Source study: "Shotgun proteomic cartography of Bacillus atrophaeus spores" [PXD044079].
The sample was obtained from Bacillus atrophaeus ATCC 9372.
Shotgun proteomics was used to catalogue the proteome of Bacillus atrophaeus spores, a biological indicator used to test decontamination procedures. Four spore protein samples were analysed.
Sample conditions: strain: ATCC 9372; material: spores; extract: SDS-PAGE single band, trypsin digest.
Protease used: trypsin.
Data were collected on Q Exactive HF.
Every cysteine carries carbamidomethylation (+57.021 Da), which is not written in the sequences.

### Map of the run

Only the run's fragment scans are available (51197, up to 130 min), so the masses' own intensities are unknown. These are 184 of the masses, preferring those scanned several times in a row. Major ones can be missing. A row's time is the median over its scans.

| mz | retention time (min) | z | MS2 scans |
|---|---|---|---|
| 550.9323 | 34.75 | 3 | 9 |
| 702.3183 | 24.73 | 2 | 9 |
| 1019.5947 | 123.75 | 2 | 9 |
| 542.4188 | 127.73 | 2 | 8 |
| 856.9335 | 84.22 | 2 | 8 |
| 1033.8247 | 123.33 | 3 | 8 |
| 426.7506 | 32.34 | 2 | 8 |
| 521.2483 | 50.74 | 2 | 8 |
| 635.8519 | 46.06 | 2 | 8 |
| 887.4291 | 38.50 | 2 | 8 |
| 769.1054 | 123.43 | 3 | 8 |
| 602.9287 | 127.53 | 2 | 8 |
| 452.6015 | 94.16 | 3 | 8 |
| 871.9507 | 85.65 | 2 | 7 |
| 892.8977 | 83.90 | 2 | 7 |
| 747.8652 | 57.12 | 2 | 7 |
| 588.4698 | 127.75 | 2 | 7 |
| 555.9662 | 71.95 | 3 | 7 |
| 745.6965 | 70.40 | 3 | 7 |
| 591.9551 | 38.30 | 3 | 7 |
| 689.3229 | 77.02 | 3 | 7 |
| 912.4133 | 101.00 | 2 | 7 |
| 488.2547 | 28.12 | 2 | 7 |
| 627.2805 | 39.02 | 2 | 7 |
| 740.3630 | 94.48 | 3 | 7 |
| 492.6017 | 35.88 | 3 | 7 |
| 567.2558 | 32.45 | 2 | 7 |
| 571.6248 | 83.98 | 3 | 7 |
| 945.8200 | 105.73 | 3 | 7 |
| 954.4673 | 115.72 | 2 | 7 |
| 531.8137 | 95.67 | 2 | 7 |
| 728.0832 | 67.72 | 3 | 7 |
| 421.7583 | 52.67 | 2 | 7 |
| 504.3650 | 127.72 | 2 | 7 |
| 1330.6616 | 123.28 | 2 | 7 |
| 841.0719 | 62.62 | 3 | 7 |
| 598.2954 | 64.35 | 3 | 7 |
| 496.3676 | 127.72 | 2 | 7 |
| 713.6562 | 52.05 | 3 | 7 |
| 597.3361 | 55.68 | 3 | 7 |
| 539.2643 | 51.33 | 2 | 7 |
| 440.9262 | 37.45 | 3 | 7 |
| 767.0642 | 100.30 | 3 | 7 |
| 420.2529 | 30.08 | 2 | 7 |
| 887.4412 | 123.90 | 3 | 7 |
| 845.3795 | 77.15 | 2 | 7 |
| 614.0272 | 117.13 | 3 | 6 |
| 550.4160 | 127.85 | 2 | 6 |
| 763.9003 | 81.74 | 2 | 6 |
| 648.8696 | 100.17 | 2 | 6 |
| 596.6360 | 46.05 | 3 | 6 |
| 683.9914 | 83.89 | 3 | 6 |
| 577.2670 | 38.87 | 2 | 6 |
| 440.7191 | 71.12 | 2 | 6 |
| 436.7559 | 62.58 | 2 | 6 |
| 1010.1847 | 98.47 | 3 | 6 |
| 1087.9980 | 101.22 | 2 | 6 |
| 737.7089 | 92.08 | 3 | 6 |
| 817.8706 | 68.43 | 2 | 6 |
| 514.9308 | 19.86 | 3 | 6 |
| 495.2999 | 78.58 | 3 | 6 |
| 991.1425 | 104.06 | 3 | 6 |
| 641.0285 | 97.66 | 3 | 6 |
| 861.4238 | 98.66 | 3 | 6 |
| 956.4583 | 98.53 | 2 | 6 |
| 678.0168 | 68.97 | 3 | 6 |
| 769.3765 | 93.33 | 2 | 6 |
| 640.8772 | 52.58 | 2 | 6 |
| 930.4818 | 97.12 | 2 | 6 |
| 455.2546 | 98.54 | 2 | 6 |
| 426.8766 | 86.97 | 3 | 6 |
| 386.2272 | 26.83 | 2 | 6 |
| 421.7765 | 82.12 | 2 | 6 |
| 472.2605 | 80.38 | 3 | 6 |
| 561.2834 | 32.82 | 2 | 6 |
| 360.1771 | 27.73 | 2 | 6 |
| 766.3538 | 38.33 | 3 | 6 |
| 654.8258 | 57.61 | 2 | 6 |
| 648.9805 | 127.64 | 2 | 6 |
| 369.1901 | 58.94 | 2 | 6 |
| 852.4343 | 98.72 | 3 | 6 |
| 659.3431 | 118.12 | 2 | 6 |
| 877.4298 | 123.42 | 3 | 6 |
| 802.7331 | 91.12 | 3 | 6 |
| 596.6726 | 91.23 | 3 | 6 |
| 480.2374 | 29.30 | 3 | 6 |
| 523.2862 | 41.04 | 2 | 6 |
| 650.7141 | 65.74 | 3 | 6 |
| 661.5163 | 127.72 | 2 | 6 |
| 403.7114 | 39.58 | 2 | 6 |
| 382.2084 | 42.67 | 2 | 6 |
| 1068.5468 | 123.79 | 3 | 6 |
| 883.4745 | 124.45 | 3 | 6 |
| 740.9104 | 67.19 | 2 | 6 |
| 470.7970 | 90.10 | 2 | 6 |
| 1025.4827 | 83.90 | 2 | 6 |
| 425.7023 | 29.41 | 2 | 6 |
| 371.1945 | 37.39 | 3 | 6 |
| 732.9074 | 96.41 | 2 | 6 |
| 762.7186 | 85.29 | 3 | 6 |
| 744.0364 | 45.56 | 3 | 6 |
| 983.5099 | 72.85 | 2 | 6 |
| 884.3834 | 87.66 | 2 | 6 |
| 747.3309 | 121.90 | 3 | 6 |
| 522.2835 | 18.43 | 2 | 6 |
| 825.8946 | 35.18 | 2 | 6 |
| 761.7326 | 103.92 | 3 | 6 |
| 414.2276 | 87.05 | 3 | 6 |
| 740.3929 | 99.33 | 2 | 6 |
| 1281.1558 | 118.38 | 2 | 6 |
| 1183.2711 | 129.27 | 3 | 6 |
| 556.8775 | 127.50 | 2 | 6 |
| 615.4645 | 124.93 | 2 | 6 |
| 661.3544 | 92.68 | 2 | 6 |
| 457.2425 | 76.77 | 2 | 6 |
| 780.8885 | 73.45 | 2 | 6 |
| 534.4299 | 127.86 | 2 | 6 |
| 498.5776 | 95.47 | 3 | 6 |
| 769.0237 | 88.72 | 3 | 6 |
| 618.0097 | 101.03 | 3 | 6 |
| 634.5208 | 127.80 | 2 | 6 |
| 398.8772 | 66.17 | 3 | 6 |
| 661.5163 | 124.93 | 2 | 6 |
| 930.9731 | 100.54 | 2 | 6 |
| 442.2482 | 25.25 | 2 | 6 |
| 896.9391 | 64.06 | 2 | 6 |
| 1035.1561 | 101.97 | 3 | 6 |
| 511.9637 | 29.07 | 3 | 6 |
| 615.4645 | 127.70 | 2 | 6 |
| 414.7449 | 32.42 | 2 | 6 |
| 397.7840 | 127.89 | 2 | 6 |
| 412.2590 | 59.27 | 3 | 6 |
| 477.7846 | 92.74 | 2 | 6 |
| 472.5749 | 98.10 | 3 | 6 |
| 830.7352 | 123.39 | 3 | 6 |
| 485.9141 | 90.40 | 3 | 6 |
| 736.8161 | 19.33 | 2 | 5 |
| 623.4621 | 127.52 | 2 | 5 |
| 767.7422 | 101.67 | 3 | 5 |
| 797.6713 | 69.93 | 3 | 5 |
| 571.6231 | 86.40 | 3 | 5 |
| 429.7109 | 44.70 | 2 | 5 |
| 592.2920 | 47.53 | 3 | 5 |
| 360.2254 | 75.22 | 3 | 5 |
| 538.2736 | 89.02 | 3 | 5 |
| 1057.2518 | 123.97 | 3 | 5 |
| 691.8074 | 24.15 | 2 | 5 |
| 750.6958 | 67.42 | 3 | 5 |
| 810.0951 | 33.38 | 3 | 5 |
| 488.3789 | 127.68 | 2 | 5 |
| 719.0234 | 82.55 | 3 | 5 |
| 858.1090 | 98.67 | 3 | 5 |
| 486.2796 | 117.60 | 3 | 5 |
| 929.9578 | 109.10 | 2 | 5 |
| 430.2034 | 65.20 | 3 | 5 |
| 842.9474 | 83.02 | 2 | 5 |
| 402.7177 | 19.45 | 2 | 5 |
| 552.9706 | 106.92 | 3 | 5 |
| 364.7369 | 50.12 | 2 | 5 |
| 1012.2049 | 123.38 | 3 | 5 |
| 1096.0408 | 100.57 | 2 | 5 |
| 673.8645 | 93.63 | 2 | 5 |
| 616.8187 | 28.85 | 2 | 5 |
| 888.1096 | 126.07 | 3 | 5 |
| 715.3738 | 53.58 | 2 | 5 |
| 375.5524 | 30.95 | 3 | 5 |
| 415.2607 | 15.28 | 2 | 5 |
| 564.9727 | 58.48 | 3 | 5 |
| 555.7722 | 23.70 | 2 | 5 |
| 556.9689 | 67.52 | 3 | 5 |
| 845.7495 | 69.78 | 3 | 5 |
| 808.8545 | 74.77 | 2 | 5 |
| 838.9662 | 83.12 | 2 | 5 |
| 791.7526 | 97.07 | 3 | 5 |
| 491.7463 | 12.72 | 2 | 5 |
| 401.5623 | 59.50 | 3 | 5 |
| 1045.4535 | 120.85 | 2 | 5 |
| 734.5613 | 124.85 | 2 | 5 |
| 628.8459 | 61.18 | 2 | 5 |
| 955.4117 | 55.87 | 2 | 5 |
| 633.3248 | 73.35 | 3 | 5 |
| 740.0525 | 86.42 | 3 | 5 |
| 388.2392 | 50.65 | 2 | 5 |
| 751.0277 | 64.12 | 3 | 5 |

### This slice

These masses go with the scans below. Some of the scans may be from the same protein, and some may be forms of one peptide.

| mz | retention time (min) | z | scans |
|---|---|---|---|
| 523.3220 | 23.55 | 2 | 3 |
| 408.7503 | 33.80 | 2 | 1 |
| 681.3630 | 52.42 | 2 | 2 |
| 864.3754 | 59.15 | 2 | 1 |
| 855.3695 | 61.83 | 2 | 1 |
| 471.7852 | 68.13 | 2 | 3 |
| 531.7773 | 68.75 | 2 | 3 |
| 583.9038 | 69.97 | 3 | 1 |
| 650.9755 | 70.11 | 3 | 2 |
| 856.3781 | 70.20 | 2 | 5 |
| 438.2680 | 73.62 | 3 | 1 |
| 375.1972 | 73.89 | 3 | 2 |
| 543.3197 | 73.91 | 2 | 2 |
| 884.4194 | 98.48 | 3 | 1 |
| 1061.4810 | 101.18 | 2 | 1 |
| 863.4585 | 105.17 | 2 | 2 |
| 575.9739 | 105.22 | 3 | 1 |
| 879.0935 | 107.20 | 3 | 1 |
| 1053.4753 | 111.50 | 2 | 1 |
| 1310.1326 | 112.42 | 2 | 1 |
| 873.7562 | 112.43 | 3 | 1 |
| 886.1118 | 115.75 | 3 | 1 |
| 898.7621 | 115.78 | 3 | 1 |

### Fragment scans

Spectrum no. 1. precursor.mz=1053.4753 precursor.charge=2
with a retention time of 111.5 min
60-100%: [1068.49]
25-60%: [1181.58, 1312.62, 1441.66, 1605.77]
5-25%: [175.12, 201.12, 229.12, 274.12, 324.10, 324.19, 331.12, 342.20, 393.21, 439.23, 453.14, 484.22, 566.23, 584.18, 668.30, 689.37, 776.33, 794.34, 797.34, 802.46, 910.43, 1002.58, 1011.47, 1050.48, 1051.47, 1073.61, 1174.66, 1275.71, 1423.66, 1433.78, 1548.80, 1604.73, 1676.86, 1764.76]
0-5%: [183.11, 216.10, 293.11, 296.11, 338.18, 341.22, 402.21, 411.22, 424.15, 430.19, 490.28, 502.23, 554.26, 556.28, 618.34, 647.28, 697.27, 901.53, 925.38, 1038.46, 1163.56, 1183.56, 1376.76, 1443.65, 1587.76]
Peptide call: EVLCYEMLGTIENDTYR, probability 99%
Ions assigned:
| m/z | ion |
|---|---|
| 175.12 | y(1) |
| 338.18 | y(2) |
| 439.23 | y(3) |
| 554.26 | y(4) |
| 668.30 | y(5) |
| 797.34 | y(6) |
| 910.43 | y(7) |
| 1011.47 | y(8) |
| 1068.49 | y(9) |
| 1181.58 | y(10) |
| 1312.62 | y(11) |
| 1441.66 | y(12) |
| 1604.73 | y(13) |
| 1764.76 | y(14) |
| 229.12 | b(2) |
| 342.20 | b(3) |
| 502.23 | b(4) |
| 794.34 | b(6) |
| 925.38 | b(7) |
| 1038.46 | b(8) |
| 1050.48 | y(9)-H2O |
| 1051.47 | y(9)-NH3 |
| 1163.56 | y(10)-H2O |
| 1423.66 | y(12)-H2O |
| 324.19 | b(3)-H2O |
| 484.22 | b(4)-H2O |
| 647.28 | b(5)-H2O |
| 776.33 | b(6)-H2O |
| 201.12 | a(2) |
| 274.12 | LC internal |
| 293.11 | YE internal |
| 296.11 | CY-CO internal |
| 324.10 | CY internal |
| 424.15 | YEM internal |
| 453.14 | CYE internal |
| 566.23 | LCYE internal |
| 584.18 | CYEM internal |
Likely interfering peptide: TNDVAGDGTTTATVLAQAMIR, 2+, precursor 1053.53. Ions: b(2) 216.10, b(3) 331.12, b(4) 430.19, y(4) 490.28, y(5) 618.34, y(6) 689.37, y(7) 802.46, y(8) 901.53, y(9) 1002.58, y(10) 1073.61, y(11) 1174.66, y(12) 1275.71, y(13) 1376.76, y(14) 1433.78, y(15) 1548.80, y(17) 1676.86

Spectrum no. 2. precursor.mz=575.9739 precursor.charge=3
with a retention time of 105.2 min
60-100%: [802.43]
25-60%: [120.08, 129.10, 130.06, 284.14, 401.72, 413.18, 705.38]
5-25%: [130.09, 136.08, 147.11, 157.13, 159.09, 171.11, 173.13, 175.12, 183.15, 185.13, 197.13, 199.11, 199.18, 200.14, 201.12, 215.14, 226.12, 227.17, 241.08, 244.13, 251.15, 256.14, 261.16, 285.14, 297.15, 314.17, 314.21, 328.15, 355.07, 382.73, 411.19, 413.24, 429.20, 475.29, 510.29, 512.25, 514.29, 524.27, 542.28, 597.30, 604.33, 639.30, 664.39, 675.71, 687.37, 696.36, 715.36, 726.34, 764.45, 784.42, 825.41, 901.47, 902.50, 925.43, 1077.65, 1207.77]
Peptide call: LAEVPWEVPTETINK, probability 99%
Ions assigned:
| m/z | ion |
|---|---|
| 147.11 | y(1) |
| 261.16 | y(2) |
| 475.29 | y(4) |
| 604.33 | y(5) |
| 705.38 | y(6) |
| 802.43 | y(7) |
| 401.72 | y(7)^2 |
| 185.13 | b(2) |
| 314.17 | b(3) |
| 413.24 | b(4) |
| 510.29 | b(5) |
| 825.41 | b(7) |
| 129.10 | y(1)-H2O |
| 130.09 | y(1)-NH3 |
| 244.13 | y(2)-NH3 |
| 687.37 | y(6)-H2O |
| 784.42 | y(7)-H2O |
| 157.13 | a(2) |
| 171.11 | PT-CO internal |
| 197.13 | VP internal |
| 199.11 | PT internal |
| 215.14 | TI internal |
| 256.14 | PW-CO internal |
| 284.14 | PW internal |
| 328.15 | PTE internal |
| 413.18 | PWE internal |
| 429.20 | PTET internal |
| 512.25 | EVPW internal |
| 542.28 | PTETI internal |
| 159.09 | imm(W) |

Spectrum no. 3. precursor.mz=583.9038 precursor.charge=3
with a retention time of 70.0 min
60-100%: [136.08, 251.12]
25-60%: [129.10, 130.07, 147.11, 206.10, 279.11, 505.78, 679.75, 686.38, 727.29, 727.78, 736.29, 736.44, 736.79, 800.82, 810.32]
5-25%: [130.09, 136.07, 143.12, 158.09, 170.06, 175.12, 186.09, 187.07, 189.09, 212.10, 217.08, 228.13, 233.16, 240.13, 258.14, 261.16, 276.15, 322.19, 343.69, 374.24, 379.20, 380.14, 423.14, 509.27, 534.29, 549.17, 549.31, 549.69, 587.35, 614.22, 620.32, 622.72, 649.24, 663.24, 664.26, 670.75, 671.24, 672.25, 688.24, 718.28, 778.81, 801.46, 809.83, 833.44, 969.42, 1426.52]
Peptide call: MFINADDGTEENVEK and a calcium ion in place of two protons (+37.947 Da), position not fixed by the fragments, probability 40%
Ions assigned:
| m/z | ion |
|---|---|
| 147.11 | y(1) |
| 276.15 | y(2) |
| 622.72 | y(11)^2 |
| 679.75 | y(12)^2 |
| 736.29 | y(13)^2 |
| 809.83 | y(14)^2 |
| 279.11 | b(2) |
| 129.10 | y(1)-H2O |
| 130.09 | y(1)-NH3 |
| 258.14 | y(2)-H2O |
| 130.07 | y(2)-NH3^2 |
| 614.22 | y(11)-NH3^2 |
| 670.75 | y(12)-H2O^2 |
| 671.24 | y(12)-NH3^2 |
| 727.29 | y(13)-H2O^2 |
| 727.78 | y(13)-NH3^2 |
| 800.82 | y(14)-H2O^2 |
| 251.12 | a(2) |
| 736.79 | y(13)^2 M+1 |
| 810.32 | y(14)^2 M+1 |

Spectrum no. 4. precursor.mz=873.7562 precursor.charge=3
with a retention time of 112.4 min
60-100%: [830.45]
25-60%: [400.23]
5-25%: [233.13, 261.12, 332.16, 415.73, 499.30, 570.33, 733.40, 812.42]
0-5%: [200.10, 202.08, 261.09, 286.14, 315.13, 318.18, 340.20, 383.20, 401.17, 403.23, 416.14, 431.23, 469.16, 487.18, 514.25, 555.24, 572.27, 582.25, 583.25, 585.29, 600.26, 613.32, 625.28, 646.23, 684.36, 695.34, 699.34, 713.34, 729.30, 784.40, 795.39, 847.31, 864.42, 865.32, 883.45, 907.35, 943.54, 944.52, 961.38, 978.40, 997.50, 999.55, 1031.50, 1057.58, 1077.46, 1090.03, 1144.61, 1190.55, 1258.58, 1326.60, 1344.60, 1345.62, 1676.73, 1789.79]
Peptide call: AQDGDILVAGGMESMSNIPYAVPAGR, probability 99%
Ions assigned:
| m/z | ion |
|---|---|
| 400.23 | y(4) |
| 499.30 | y(5) |
| 570.33 | y(6) |
| 733.40 | y(7) |
| 830.45 | y(8) |
| 415.73 | y(8)^2 |
| 943.54 | y(9) |
| 1057.58 | y(10) |
| 1144.61 | y(11) |
| 200.10 | b(2) |
| 315.13 | b(3) |
| 487.18 | b(5) |
| 600.26 | b(6) |
| 713.34 | b(7) |
| 812.42 | b(8) |
| 883.45 | b(9) |
| 997.50 | b(11) |
| 1344.60 | b(14) |
| 1676.73 | b(17) |
| 1789.79 | b(18) |
| 383.20 | y(4)-NH3 |
| 469.16 | b(5)-H2O |
| 582.25 | b(6)-H2O |
| 695.34 | b(7)-H2O |
| 795.39 | b(8)-NH3 |
| 1326.60 | b(14)-H2O |
| 572.27 | a(6) |
| 202.08 | SN internal |
| 233.13 | PY-CO internal |
| 261.09 | ME internal |
| 261.12 | PY internal |
| 286.14 | GDI internal |
| 332.16 | PYA internal |
| 401.17 | DGDI internal |
| 416.14 | QDGD internal |
| 431.23 | PYAV internal |

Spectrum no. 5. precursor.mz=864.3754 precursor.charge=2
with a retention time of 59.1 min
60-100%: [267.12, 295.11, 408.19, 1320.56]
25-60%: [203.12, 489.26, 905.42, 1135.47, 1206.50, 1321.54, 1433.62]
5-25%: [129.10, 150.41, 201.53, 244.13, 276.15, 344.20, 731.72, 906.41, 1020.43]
Peptide call: M[Oxidation]FINADDGTEENVEK, probability 99%
Ions assigned:
| m/z | ion |
|---|---|
| 276.15 | y(2) |
| 489.26 | y(4) |
| 905.42 | y(8) |
| 1020.43 | y(9) |
| 1135.47 | y(10) |
| 1206.50 | y(11) |
| 1320.56 | y(12) |
| 1433.62 | y(13) |
| 295.11 | b(2) |
| 408.19 | b(3) |
| 129.10 | y(1)-H2O |
| 344.20 | b(3)-CH4SO |
| 267.12 | a(2) |

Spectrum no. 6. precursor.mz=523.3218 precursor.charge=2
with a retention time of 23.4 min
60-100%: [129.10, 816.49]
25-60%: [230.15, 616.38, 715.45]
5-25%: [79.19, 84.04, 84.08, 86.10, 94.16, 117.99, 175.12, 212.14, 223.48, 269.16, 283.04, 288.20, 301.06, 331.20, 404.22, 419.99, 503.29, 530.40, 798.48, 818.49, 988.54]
Peptide call: TKTVIVSAAR, probability 99%
Ions assigned:
| m/z | ion |
|---|---|
| 175.12 | y(1) |
| 404.22 | y(4) |
| 503.29 | y(5) |
| 616.38 | y(6) |
| 715.45 | y(7) |
| 816.49 | y(8) |
| 230.15 | b(2) |
| 331.20 | b(3) |
| 798.48 | y(8)-H2O |
| 212.14 | b(2)-H2O |
| 84.08 | imm(K-NH3) |
| 86.10 | imm(L/I) |

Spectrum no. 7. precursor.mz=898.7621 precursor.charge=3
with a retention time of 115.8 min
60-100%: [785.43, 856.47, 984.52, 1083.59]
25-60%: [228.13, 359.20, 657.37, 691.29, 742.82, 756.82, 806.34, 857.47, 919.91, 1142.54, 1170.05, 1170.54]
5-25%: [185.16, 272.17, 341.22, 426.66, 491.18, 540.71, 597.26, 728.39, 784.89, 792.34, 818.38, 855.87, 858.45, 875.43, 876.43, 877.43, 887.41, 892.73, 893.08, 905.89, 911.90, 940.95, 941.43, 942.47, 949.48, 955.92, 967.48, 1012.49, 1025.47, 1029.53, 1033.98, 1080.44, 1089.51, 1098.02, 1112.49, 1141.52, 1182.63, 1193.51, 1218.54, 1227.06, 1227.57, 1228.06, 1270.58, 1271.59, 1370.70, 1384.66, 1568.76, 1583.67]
Peptide call: AGINGSQADEVIMGMVVQAGAGQIPSR + a potassium ion in place of a proton (+37.956 Da) (site open), probability 90%
Ions assigned:
| m/z | ion |
|---|---|
| 359.20 | y(3) |
| 657.37 | y(6) |
| 785.43 | y(8) |
| 856.47 | y(9) |
| 984.52 | y(10) |
| 1083.59 | y(11) |
| 1370.70 | y(14) |
| 857.47 | y(17)^2 |
| 1033.98 | y(20)^2 |
| 1098.02 | y(21)^2 |
| 1141.52 | y(22)^2 |
| 1170.05 | y(23)^2 |
| 1227.06 | y(24)^2 |
| 818.38 | y(24)^3 |
| 1080.44 | b(11) |
| 1193.51 | b(12) |
| 228.13 | y(4)-NH3^2 |
| 967.48 | y(10)-NH3 |
| 1025.47 | y(20)-NH3^2 |
| 1089.51 | y(21)-NH3^2 |
| 1218.54 | y(24)-NH3^2 |
| 893.08 | precursor-NH3^3 |

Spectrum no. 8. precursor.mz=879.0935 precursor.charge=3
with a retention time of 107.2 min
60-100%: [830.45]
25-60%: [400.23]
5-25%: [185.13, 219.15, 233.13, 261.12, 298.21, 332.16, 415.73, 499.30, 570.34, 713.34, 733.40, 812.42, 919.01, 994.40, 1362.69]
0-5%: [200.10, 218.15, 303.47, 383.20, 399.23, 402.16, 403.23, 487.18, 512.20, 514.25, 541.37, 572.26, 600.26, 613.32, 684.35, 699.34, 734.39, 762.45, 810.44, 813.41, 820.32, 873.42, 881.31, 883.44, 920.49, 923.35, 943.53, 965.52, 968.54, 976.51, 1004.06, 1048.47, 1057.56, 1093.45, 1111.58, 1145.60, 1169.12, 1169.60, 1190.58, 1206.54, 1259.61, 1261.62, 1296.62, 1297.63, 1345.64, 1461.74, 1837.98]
Against scan 4, the neutral mass is about 16.01 Da heavier. The peaks in common include scan 4's b(9), y(4), y(5), y(6), y(7), y(8), y(8)^2 and y(9).
Peptide call: AQDGDILVAGGM[Oxidation]ESMSNIPYAVPAGR, probability 80%; AQDGDILVAGGMESM[Oxidation]SNIPYAVPAGR, probability 5%
These differ only in where the modification sits.
Ions assigned under the best match:
| m/z | ion |
|---|---|
| 400.23 | y(4) |
| 499.30 | y(5) |
| 570.34 | y(6) |
| 733.40 | y(7) |
| 830.45 | y(8) |
| 415.73 | y(8)^2 |
| 943.53 | y(9) |
| 1362.69 | y(13) |
| 200.10 | b(2) |
| 487.18 | b(5) |
| 600.26 | b(6) |
| 713.34 | b(7) |
| 812.42 | b(8) |
| 883.44 | b(9) |
| 383.20 | y(4)-NH3 |
| 1345.64 | y(13)-NH3 |
| 572.26 | a(6) |
| 873.42 | precursor-NH3^3 |
| 233.13 | PY-CO internal |
| 261.12 | PY internal |
| 332.16 | PYA internal |
| 399.23 | GDIL internal |

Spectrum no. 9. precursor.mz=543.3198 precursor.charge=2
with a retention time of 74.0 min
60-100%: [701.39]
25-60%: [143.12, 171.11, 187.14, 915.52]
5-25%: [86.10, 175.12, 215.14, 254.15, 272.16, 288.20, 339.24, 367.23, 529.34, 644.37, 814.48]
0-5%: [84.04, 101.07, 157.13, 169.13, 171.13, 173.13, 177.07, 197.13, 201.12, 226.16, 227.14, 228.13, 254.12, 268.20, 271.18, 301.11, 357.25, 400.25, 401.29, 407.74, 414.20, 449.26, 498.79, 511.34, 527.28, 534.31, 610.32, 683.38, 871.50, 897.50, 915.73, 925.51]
Peptide call: AVTLGDQIIR, probability 99%
Ions assigned:
| m/z | ion |
|---|---|
| 175.12 | y(1) |
| 288.20 | y(2) |
| 401.29 | y(3) |
| 529.34 | y(4) |
| 644.37 | y(5) |
| 701.39 | y(6) |
| 814.48 | y(7) |
| 407.74 | y(7)^2 |
| 915.52 | y(8) |
| 171.11 | b(2) |
| 272.16 | b(3) |
| 271.18 | y(2)-NH3 |
| 511.34 | y(4)-H2O |
| 683.38 | y(6)-H2O |
| 449.26 | y(8)-H2O^2 |
| 254.15 | b(3)-H2O |
| 367.23 | b(4)-H2O |
| 143.12 | a(2) |
| 534.31 | precursor-H2O^2 |
| 173.13 | VT-CO internal |
| 187.14 | TL-CO internal |
| 197.13 | TL-H2O internal |
| 201.12 | VT internal |
| 215.14 | TL internal |
| 301.11 | GDQ internal |
| 414.20 | LGDQ internal |
| 84.04 | imm(Q-NH3) |
| 86.10 | imm(L/I) |
| 101.07 | imm(Q) |

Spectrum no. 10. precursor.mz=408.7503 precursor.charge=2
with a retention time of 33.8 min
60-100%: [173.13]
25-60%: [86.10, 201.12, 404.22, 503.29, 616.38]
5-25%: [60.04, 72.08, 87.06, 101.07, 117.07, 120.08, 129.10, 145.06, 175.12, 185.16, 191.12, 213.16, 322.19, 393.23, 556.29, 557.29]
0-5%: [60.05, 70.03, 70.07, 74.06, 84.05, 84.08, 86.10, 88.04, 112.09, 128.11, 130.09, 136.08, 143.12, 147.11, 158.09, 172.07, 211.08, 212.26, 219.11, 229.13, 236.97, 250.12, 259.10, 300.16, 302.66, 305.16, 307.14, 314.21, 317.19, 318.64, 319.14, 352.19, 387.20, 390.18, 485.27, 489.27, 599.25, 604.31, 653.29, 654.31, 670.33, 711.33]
Compared with scan 6, the neutral mass is about 229.14 Da lighter. Recurring here: scan 6's y(1), y(4), y(5) and y(6).
Peptide call: TVIVSAAR, probability 99%
Ions assigned:
| m/z | ion |
|---|---|
| 175.12 | y(1) |
| 317.19 | y(3) |
| 404.22 | y(4) |
| 503.29 | y(5) |
| 616.38 | y(6) |
| 201.12 | b(2) |
| 314.21 | b(3) |
| 158.09 | y(1)-NH3 |
| 229.13 | y(2)-NH3 |
| 300.16 | y(3)-NH3 |
| 387.20 | y(4)-NH3 |
| 74.06 | a(1) |
| 173.13 | a(2) |
| 185.16 | VI-CO internal |
| 213.16 | VI internal |
| 60.04 | imm(S) |
| 72.08 | imm(V) |
| 86.10 | imm(L/I) |
| 112.09 | imm(R-NH3) |

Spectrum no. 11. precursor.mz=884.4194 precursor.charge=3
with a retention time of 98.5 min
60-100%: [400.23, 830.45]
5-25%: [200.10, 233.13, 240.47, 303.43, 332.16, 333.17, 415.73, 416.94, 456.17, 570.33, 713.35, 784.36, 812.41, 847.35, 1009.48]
Compared with scan 4, the neutral mass is about 31.99 Da heavier. Recurring here: scan 4's b(2), b(7), b(8), y(4), y(6), y(8) and y(8)^2.
Peptide call: AQDGDILVAGGM[Oxidation]ESM[Oxidation]SNIPYAVPAGR, probability 60%
Ions assigned:
| m/z | ion |
|---|---|
| 400.23 | y(4) |
| 570.33 | y(6) |
| 830.45 | y(8) |
| 415.73 | y(8)^2 |
| 200.10 | b(2) |
| 713.35 | b(7) |
| 812.41 | b(8) |
| 332.16 | PYA internal |

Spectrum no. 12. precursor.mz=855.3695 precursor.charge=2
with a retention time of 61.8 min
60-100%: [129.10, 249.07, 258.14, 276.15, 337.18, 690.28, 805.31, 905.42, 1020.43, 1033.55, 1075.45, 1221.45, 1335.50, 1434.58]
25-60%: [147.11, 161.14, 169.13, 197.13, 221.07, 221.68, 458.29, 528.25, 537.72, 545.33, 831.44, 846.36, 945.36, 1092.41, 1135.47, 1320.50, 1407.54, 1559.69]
Peptide call: M[Oxidation]FINAD[Dehydrated]DGTEENVEK, probability 25%
Ions assigned:
| m/z | ion |
|---|---|
| 147.11 | y(1) |
| 276.15 | y(2) |
| 905.42 | y(8) |
| 1020.43 | y(9) |
| 690.28 | b(6) |
| 805.31 | b(7) |
| 1092.41 | b(10) |
| 1221.45 | b(11) |
| 1335.50 | b(12) |
| 1434.58 | b(13) |
| 129.10 | y(1)-H2O |
| 258.14 | y(2)-H2O |
| 945.36 | b(9)-H2O |
| 846.36 | precursor-H2O^2 |

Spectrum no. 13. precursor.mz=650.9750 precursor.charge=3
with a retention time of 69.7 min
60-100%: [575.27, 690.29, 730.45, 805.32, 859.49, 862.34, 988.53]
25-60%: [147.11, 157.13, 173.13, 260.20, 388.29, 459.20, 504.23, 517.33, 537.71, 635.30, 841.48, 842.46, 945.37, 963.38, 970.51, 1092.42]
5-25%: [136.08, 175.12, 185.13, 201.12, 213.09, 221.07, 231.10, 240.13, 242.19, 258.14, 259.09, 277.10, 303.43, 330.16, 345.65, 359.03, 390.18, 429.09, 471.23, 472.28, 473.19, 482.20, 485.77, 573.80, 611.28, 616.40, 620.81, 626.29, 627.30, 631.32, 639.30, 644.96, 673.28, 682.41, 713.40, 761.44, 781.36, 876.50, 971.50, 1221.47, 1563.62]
Peptide call: not identified

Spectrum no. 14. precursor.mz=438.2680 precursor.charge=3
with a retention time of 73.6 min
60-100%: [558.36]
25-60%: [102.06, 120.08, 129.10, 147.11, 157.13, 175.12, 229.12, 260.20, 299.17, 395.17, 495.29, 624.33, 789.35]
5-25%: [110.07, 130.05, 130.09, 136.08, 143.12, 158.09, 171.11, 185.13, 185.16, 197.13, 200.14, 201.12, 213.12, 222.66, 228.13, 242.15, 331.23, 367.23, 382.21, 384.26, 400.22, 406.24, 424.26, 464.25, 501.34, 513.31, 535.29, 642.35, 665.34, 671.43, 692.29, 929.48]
Peptide call: ELKAAELGGIAIK, probability 99%
Ions assigned:
| m/z | ion |
|---|---|
| 147.11 | y(1) |
| 260.20 | y(2) |
| 331.23 | y(3) |
| 222.66 | y(4)^2 |
| 501.34 | y(5) |
| 558.36 | y(6) |
| 513.31 | b(5) |
| 642.35 | b(6) |
| 129.10 | y(1)-H2O |
| 130.09 | y(1)-NH3 |
| 424.26 | b(4)-H2O |
| 213.12 | b(4)-NH3^2 |
| 495.29 | b(5)-H2O |
| 624.33 | b(6)-H2O |
| 102.06 | a(1) |
| 228.13 | LGG internal |
| 242.15 | GIA internal |
| 299.17 | GGIA internal |
| 384.26 | LKAA internal |
| 400.22 | KAAE internal |

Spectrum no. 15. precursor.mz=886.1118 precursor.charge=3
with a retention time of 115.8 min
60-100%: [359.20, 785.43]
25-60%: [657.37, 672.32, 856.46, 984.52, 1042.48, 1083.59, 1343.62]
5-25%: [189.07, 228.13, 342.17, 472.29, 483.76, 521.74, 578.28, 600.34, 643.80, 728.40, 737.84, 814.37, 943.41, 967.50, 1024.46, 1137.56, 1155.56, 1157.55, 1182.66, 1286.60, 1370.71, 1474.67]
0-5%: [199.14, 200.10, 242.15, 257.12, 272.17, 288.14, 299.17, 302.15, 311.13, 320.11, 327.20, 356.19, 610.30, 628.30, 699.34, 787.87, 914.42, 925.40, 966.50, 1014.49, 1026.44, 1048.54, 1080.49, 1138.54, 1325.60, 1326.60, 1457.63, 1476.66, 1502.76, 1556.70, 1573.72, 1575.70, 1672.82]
Compared with scan 7, the neutral mass is about 37.95 Da lighter. The peaks in common include scan 7's y(3), y(6), y(8), y(9), y(10), y(11) and y(14). Moved by the same mass: that scan's b(11) to 1042.48, b(12) to 1155.56.
Peptide call: AGINGSQADEVIMGMVVQAGAGQIPSR, probability 99%
Ions assigned:
| m/z | ion |
|---|---|
| 359.20 | y(3) |
| 472.29 | y(4) |
| 600.34 | y(5) |
| 657.37 | y(6) |
| 728.40 | y(7) |
| 785.43 | y(8) |
| 856.46 | y(9) |
| 984.52 | y(10) |
| 1083.59 | y(11) |
| 1182.66 | y(12) |
| 1370.71 | y(14) |
| 242.15 | b(3) |
| 356.19 | b(4) |
| 628.30 | b(7) |
| 699.34 | b(8) |
| 814.37 | b(9) |
| 943.41 | b(10) |
| 1042.48 | b(11) |
| 1155.56 | b(12) |
| 1286.60 | b(13) |
| 1343.62 | b(14) |
| 1474.67 | b(15) |
| 342.17 | y(3)-NH3 |
| 228.13 | y(4)-NH3^2 |
| 967.50 | y(10)-NH3 |
| 483.76 | y(10)-H2O^2 |
| 610.30 | b(7)-H2O |
| 925.40 | b(10)-H2O |
| 1024.46 | b(11)-H2O |
| 1137.56 | b(12)-H2O |
| 1138.54 | b(12)-NH3 |
| 1326.60 | b(14)-NH3 |
| 1457.63 | b(15)-NH3 |
| 1556.70 | b(16)-NH3 |
| 1014.49 | a(11) |
| 189.07 | MG internal |
| 199.14 | VV internal |
| 200.10 | QA internal |
| 257.12 | QAG internal |
| 288.14 | GMV internal |
| 299.17 | VQA internal |
| 302.15 | IMG internal |
| 320.11 | MGM internal |
| 327.20 | VVQ internal |

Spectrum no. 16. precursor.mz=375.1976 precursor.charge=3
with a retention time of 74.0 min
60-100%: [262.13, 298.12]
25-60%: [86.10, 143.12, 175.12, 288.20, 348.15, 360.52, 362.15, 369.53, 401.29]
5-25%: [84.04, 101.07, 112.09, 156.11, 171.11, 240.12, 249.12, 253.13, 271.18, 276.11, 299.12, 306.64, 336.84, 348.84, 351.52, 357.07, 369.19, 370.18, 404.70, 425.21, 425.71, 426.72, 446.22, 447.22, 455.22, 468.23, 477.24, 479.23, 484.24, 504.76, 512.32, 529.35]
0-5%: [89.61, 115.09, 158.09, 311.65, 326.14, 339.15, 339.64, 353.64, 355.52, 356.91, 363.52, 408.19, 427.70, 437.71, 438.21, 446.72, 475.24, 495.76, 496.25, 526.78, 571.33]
Compared with scan 9, this peptide measures about 37.95 Da heavier. Shared peaks include that scan's b(2), y(1), y(2), y(3) and y(4). Shifted by that mass, divided by the ion's charge: that scan's y(7)^2 to 426.72.
Peptide call: AVTLGDQIIR and a calcium ion in place of two protons (+37.947 Da), position not fixed by the fragments, probability 90%
Ions assigned:
| m/z | ion |
|---|---|
| 175.12 | y(1) |
| 288.20 | y(2) |
| 401.29 | y(3) |
| 529.35 | y(4) |
| 370.18 | y(6)^2 |
| 426.72 | y(7)^2 |
| 477.24 | y(8)^2 |
| 526.78 | y(9)^2 |
| 351.52 | y(9)^3 |
| 171.11 | b(2) |
| 158.09 | y(1)-NH3 |
| 271.18 | y(2)-NH3 |
| 512.32 | y(4)-NH3 |
| 468.23 | y(8)-H2O^2 |
| 143.12 | a(2) |
| 369.19 | precursor-H2O^3 |
| 369.53 | precursor-NH3^3 |
| 84.04 | imm(Q-NH3) |
| 86.10 | imm(L/I) |
| 101.07 | imm(Q) |
| 112.09 | imm(R-NH3) |

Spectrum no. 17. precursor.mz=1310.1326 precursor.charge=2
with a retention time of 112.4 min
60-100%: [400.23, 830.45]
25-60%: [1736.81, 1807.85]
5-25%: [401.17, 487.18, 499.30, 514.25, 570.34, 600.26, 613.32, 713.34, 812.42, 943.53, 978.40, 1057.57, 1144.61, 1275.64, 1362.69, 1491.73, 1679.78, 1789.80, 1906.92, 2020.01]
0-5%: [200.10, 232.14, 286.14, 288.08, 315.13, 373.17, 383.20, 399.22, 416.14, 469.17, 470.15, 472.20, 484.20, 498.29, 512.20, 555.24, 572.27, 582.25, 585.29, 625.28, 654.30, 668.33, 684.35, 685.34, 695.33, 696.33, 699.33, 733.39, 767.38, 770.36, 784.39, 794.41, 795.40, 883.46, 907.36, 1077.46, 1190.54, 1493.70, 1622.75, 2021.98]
Same neutral mass as scan 4, at another charge and at about the same time. Recurring here: that scan's y(4), y(5), y(6), y(7), y(8), y(9), y(10) and y(11).
Peptide call: AQDGDILVAGGMESMSNIPYAVPAGR, probability 99%
Ions assigned:
| m/z | ion |
|---|---|
| 232.14 | y(2) |
| 400.23 | y(4) |
| 499.30 | y(5) |
| 570.34 | y(6) |
| 733.39 | y(7) |
| 830.45 | y(8) |
| 943.53 | y(9) |
| 1057.57 | y(10) |
| 1144.61 | y(11) |
| 1275.64 | y(12) |
| 1362.69 | y(13) |
| 1491.73 | y(14) |
| 1622.75 | y(15) |
| 1679.78 | y(16) |
| 1736.81 | y(17) |
| 1807.85 | y(18) |
| 1906.92 | y(19) |
| 2020.01 | y(20) |
| 200.10 | b(2) |
| 315.13 | b(3) |
| 487.18 | b(5) |
| 600.26 | b(6) |
| 713.34 | b(7) |
| 812.42 | b(8) |
| 883.46 | b(9) |
| 1789.80 | b(18) |
| 383.20 | y(4)-NH3 |
| 469.17 | b(5)-H2O |
| 470.15 | b(5)-NH3 |
| 582.25 | b(6)-H2O |
| 695.33 | b(7)-H2O |
| 696.33 | b(7)-NH3 |
| 794.41 | b(8)-H2O |
| 572.27 | a(6) |
| 685.34 | a(7) |
| 286.14 | GDI internal |
| 288.08 | DGD internal |
| 399.22 | GDIL internal |
| 401.17 | DGDI internal |
| 416.14 | QDGD internal |

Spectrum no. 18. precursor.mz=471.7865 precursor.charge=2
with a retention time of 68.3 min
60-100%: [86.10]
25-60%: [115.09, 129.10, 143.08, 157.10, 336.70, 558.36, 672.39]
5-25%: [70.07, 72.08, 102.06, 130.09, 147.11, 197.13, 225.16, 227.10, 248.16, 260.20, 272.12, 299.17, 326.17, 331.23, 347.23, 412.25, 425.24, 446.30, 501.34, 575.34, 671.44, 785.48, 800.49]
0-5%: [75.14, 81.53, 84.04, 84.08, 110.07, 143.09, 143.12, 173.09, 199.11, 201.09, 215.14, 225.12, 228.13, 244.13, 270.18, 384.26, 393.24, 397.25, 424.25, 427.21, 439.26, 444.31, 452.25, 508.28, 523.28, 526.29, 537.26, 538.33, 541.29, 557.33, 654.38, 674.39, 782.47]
Relative to scan 14, the neutral mass is about 370.22 Da lighter. The peaks in common include scan 14's y(1), y(2), y(3), y(5) and y(6). Moved by the same mass: that scan's b(5) to 143.08 (b(2) here), b(6) to 272.12 (b(3) here).
Peptide call: AAELGGIAIK, probability 99%
Ions assigned:
| m/z | ion |
|---|---|
| 147.11 | y(1) |
| 260.20 | y(2) |
| 331.23 | y(3) |
| 444.31 | y(4) |
| 501.34 | y(5) |
| 558.36 | y(6) |
| 671.44 | y(7) |
| 800.49 | y(8) |
| 143.08 | b(2) |
| 272.12 | b(3) |
| 129.10 | y(1)-H2O |
| 130.09 | y(1)-NH3 |
| 782.47 | y(8)-H2O |
| 115.09 | a(2) |
| 244.13 | a(3) |
| 173.09 | AE-CO internal |
| 201.09 | AE internal |
| 228.13 | LGG internal |
| 299.17 | GGIA internal |
| 84.04 | imm(E-H2O) |
| 84.08 | imm(K-NH3) |
| 86.10 | imm(L/I) |
| 102.06 | imm(E) |

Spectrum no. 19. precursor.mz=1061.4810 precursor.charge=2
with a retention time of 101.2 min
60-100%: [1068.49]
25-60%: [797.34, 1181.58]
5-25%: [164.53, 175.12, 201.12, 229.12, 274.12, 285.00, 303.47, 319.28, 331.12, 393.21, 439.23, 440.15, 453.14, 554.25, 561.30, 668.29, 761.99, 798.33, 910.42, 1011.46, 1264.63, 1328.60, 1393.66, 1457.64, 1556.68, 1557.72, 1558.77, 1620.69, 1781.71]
Relative to scan 1, this peptide measures about 16.01 Da heavier. Recurring here: that scan's y(3), y(4), y(5), y(6), y(7), y(8), y(9) and y(10). Moved by the same mass: scan 1's y(11) to 1328.60.
Peptide call: EVLCYEM[Oxidation]LGTIENDTYR, probability 99%
Ions assigned:
| m/z | ion |
|---|---|
| 175.12 | y(1) |
| 439.23 | y(3) |
| 554.25 | y(4) |
| 668.29 | y(5) |
| 797.34 | y(6) |
| 910.42 | y(7) |
| 1011.46 | y(8) |
| 1068.49 | y(9) |
| 1181.58 | y(10) |
| 1328.60 | y(11) |
| 1457.64 | y(12) |
| 229.12 | b(2) |
| 1393.66 | y(12)-CH4SO |
| 201.12 | a(2) |
| 274.12 | LC internal |
| 440.15 | YEM[Oxidation] internal |
| 453.14 | CYE internal |

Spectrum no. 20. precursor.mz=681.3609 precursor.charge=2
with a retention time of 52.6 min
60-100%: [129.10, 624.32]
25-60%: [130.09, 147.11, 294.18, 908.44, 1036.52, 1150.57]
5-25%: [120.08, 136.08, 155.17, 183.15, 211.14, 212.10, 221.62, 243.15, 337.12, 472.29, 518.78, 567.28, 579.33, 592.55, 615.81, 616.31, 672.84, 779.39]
Peptide call: no reliable match

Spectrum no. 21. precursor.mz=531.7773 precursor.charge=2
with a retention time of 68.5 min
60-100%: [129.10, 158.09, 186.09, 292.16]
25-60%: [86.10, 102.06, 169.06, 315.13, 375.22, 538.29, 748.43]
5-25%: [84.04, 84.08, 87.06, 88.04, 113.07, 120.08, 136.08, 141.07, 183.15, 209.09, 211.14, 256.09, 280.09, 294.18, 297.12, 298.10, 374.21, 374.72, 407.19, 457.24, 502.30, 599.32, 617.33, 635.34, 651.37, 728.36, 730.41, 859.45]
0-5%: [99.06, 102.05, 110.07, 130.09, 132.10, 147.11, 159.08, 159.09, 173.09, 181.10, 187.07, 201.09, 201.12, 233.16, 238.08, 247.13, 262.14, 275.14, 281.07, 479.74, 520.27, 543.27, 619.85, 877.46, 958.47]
Peptide call: NAEPIYKDL, probability 99%
Ions assigned:
| m/z | ion |
|---|---|
| 132.10 | y(1) |
| 247.13 | y(2) |
| 375.22 | y(3) |
| 538.29 | y(4) |
| 651.37 | y(5) |
| 748.43 | y(6) |
| 374.72 | y(6)^2 |
| 877.46 | y(7) |
| 186.09 | b(2) |
| 315.13 | b(3) |
| 520.27 | y(4)-H2O |
| 730.41 | y(6)-H2O |
| 859.45 | y(7)-H2O |
| 169.06 | b(2)-NH3 |
| 297.12 | b(3)-H2O |
| 298.10 | b(3)-NH3 |
| 87.06 | a(1) |
| 158.09 | a(2) |
| 173.09 | AE-CO internal |
| 183.15 | PI-CO internal |
| 201.09 | AE internal |
| 211.14 | PI internal |
| 292.16 | YK internal |
| 374.21 | PIY internal |
| 407.19 | YKD internal |
| 502.30 | PIYK internal |
| 617.33 | PIYKD internal |
| 84.04 | imm(E-H2O) |
| 84.08 | imm(K-NH3) |
| 86.10 | imm(L/I) |
| 88.04 | imm(D) |
| 102.06 | imm(E) |
| 136.08 | imm(Y) |

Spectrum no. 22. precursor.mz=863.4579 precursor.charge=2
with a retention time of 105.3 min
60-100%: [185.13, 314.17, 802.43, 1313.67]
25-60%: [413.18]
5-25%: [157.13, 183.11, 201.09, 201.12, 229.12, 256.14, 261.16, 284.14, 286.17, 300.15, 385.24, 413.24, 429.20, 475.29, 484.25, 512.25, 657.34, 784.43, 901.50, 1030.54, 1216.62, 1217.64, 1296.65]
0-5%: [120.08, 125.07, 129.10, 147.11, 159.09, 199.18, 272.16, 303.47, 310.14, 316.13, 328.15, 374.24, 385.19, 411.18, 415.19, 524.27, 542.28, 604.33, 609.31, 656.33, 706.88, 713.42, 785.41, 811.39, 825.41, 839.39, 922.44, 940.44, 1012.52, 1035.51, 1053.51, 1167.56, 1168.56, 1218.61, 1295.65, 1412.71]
The same neutral mass as scan 2, at another charge and at about the same time. Shared peaks include scan 2's b(3), b(4), b(7), y(1), y(2), y(4), y(5) and y(7).
Peptide call: LAEVPWEVPTETINK, probability 99%
Ions assigned:
| m/z | ion |
|---|---|
| 147.11 | y(1) |
| 261.16 | y(2) |
| 374.24 | y(3) |
| 475.29 | y(4) |
| 604.33 | y(5) |
| 802.43 | y(7) |
| 901.50 | y(8) |
| 1030.54 | y(9) |
| 1216.62 | y(10) |
| 1313.67 | y(11) |
| 657.34 | y(11)^2 |
| 706.88 | y(12)^2 |
| 185.13 | b(2) |
| 314.17 | b(3) |
| 413.24 | b(4) |
| 825.41 | b(7) |
| 129.10 | y(1)-H2O |
| 1012.52 | y(9)-H2O |
| 1296.65 | y(11)-NH3 |
| 157.13 | a(2) |
| 286.17 | a(3) |
| 385.24 | a(4) |
| 201.09 | AE internal |
| 201.12 | EV-CO internal |
| 229.12 | EV internal |
| 256.14 | PW-CO internal |
| 284.14 | PW internal |
| 300.15 | AEV internal |
| 310.14 | PTE-H2O internal |
| 316.13 | WE internal |
| 328.15 | PTE internal |
| 413.18 | PWE internal |
| 415.19 | WEV internal |
| 429.20 | PTET internal |
| 512.25 | EVPW internal |
| 542.28 | PTETI internal |
| 609.31 | PWEVP internal |
| 159.09 | imm(W) |

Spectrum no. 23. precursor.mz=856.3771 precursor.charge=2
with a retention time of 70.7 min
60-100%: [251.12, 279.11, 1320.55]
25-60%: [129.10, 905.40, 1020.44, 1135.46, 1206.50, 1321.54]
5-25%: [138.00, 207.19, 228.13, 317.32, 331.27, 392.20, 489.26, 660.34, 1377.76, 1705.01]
Against scan 5, this peptide measures about 16.00 Da lighter. Recurring here: scan 5's y(4), y(9), y(10), y(11) and y(12). Moved by the same mass: scan 5's b(2) to 279.11, b(3) to 392.20.
Peptide call: MFINADDGTEENVEK, probability 90%
Ions assigned:
| m/z | ion |
|---|---|
| 489.26 | y(4) |
| 1020.44 | y(9) |
| 1135.46 | y(10) |
| 1206.50 | y(11) |
| 1320.55 | y(12) |
| 279.11 | b(2) |
| 392.20 | b(3) |
| 129.10 | y(1)-H2O |
| 251.12 | a(2) |
| 228.13 | IN internal |

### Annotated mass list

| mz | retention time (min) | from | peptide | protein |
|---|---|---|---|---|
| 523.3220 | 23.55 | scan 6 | TKTVIVSAAR | acetyl-CoA C-acetyltransferase (A0ABM5LYN8) |
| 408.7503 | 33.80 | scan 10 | TVIVSAAR | acetyl-CoA C-acetyltransferase (A0ABM5LYN8) |
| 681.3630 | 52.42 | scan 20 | unassigned | - |
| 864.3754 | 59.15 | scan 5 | M[Oxidation]FINADDGTEENVEK | Spore membrane component (A0ABM5LYI6) |
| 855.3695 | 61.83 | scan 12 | M[Oxidation]FINAD[Dehydrated]DGTEENVEK (only a guess) | Spore membrane component (A0ABM5LYI6), if the peptide is right |
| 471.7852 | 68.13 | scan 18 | AAELGGIAIK | acetyl-CoA C-acetyltransferase (A0ABM5LYN8) |
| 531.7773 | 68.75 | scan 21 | NAEPIYKDL | Spore membrane component (A0ABM5LYI6) |
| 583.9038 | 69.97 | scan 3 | MFINADDGTEENVEK, carrying a calcium ion in place of two protons (+37.947 Da) at an undetermined site (only a guess) | Spore membrane component (A0ABM5LYI6), if the peptide is right |
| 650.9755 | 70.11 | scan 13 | unassigned | - |
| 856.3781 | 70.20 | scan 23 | MFINADDGTEENVEK | Spore membrane component (A0ABM5LYI6) |
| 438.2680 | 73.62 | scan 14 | ELKAAELGGIAIK | acetyl-CoA C-acetyltransferase (A0ABM5LYN8) |
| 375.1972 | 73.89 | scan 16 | AVTLGDQIIR plus a calcium ion in place of two protons (+37.947 Da), site not determined | acetyl-CoA C-acetyltransferase (A0ABM5LYN8) |
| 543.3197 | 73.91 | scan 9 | AVTLGDQIIR | acetyl-CoA C-acetyltransferase (A0ABM5LYN8) |
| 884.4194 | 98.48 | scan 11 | AQDGDILVAGGM[Oxidation]ESM[Oxidation]SNIPYAVPAGR (uncertain) | acetyl-CoA C-acetyltransferase (A0ABM5LYN8), if the peptide is right |
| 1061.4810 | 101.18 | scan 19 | EVLCYEM[Oxidation]LGTIENDTYR | Spore membrane component (A0ABM5LYI6) |
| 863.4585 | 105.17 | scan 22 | LAEVPWEVPTETINK | acetyl-CoA C-acetyltransferase (A0ABM5LYN8) |
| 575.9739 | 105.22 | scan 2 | LAEVPWEVPTETINK | acetyl-CoA C-acetyltransferase (A0ABM5LYN8) |
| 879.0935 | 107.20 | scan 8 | AQDGDILVAGGM[Oxidation]ESMSNIPYAVPAGR (site uncertain) | acetyl-CoA C-acetyltransferase (A0ABM5LYN8) |
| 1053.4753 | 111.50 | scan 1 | EVLCYEMLGTIENDTYR | Spore membrane component (A0ABM5LYI6) |
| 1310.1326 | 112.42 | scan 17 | AQDGDILVAGGMESMSNIPYAVPAGR | acetyl-CoA C-acetyltransferase (A0ABM5LYN8) |
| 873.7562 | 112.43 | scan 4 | AQDGDILVAGGMESMSNIPYAVPAGR | acetyl-CoA C-acetyltransferase (A0ABM5LYN8) |
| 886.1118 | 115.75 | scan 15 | AGINGSQADEVIMGMVVQAGAGQIPSR | acetyl-CoA C-acetyltransferase (A0ABM5LYN8) |
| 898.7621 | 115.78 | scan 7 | AGINGSQADEVIMGMVVQAGAGQIPSR with a potassium ion in place of a proton (+37.956 Da); the site is not settled | acetyl-CoA C-acetyltransferase (A0ABM5LYN8) |

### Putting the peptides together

- Scans 1, 5, 19, 21 and 23: 3 peptides of Spore membrane component (BATR1942_09340, A0ABM5LYI6). These scans cover residues 407-438 and 441-449 of its 449 residues. Scans 3 and 12 may belong here too.
- Scans 2, 4, 6, 7, 8, 9, 10, 14, 15, 16, 17, 18 and 22: 8 peptides of acetyl-CoA C-acetyltransferase (BATR1942_10390, A0ABM5LYN8). These scans cover residues 2-11, 23-35, 41-67, 72-86 and 94-129 of its 393 residues. Scan 11 may belong here too.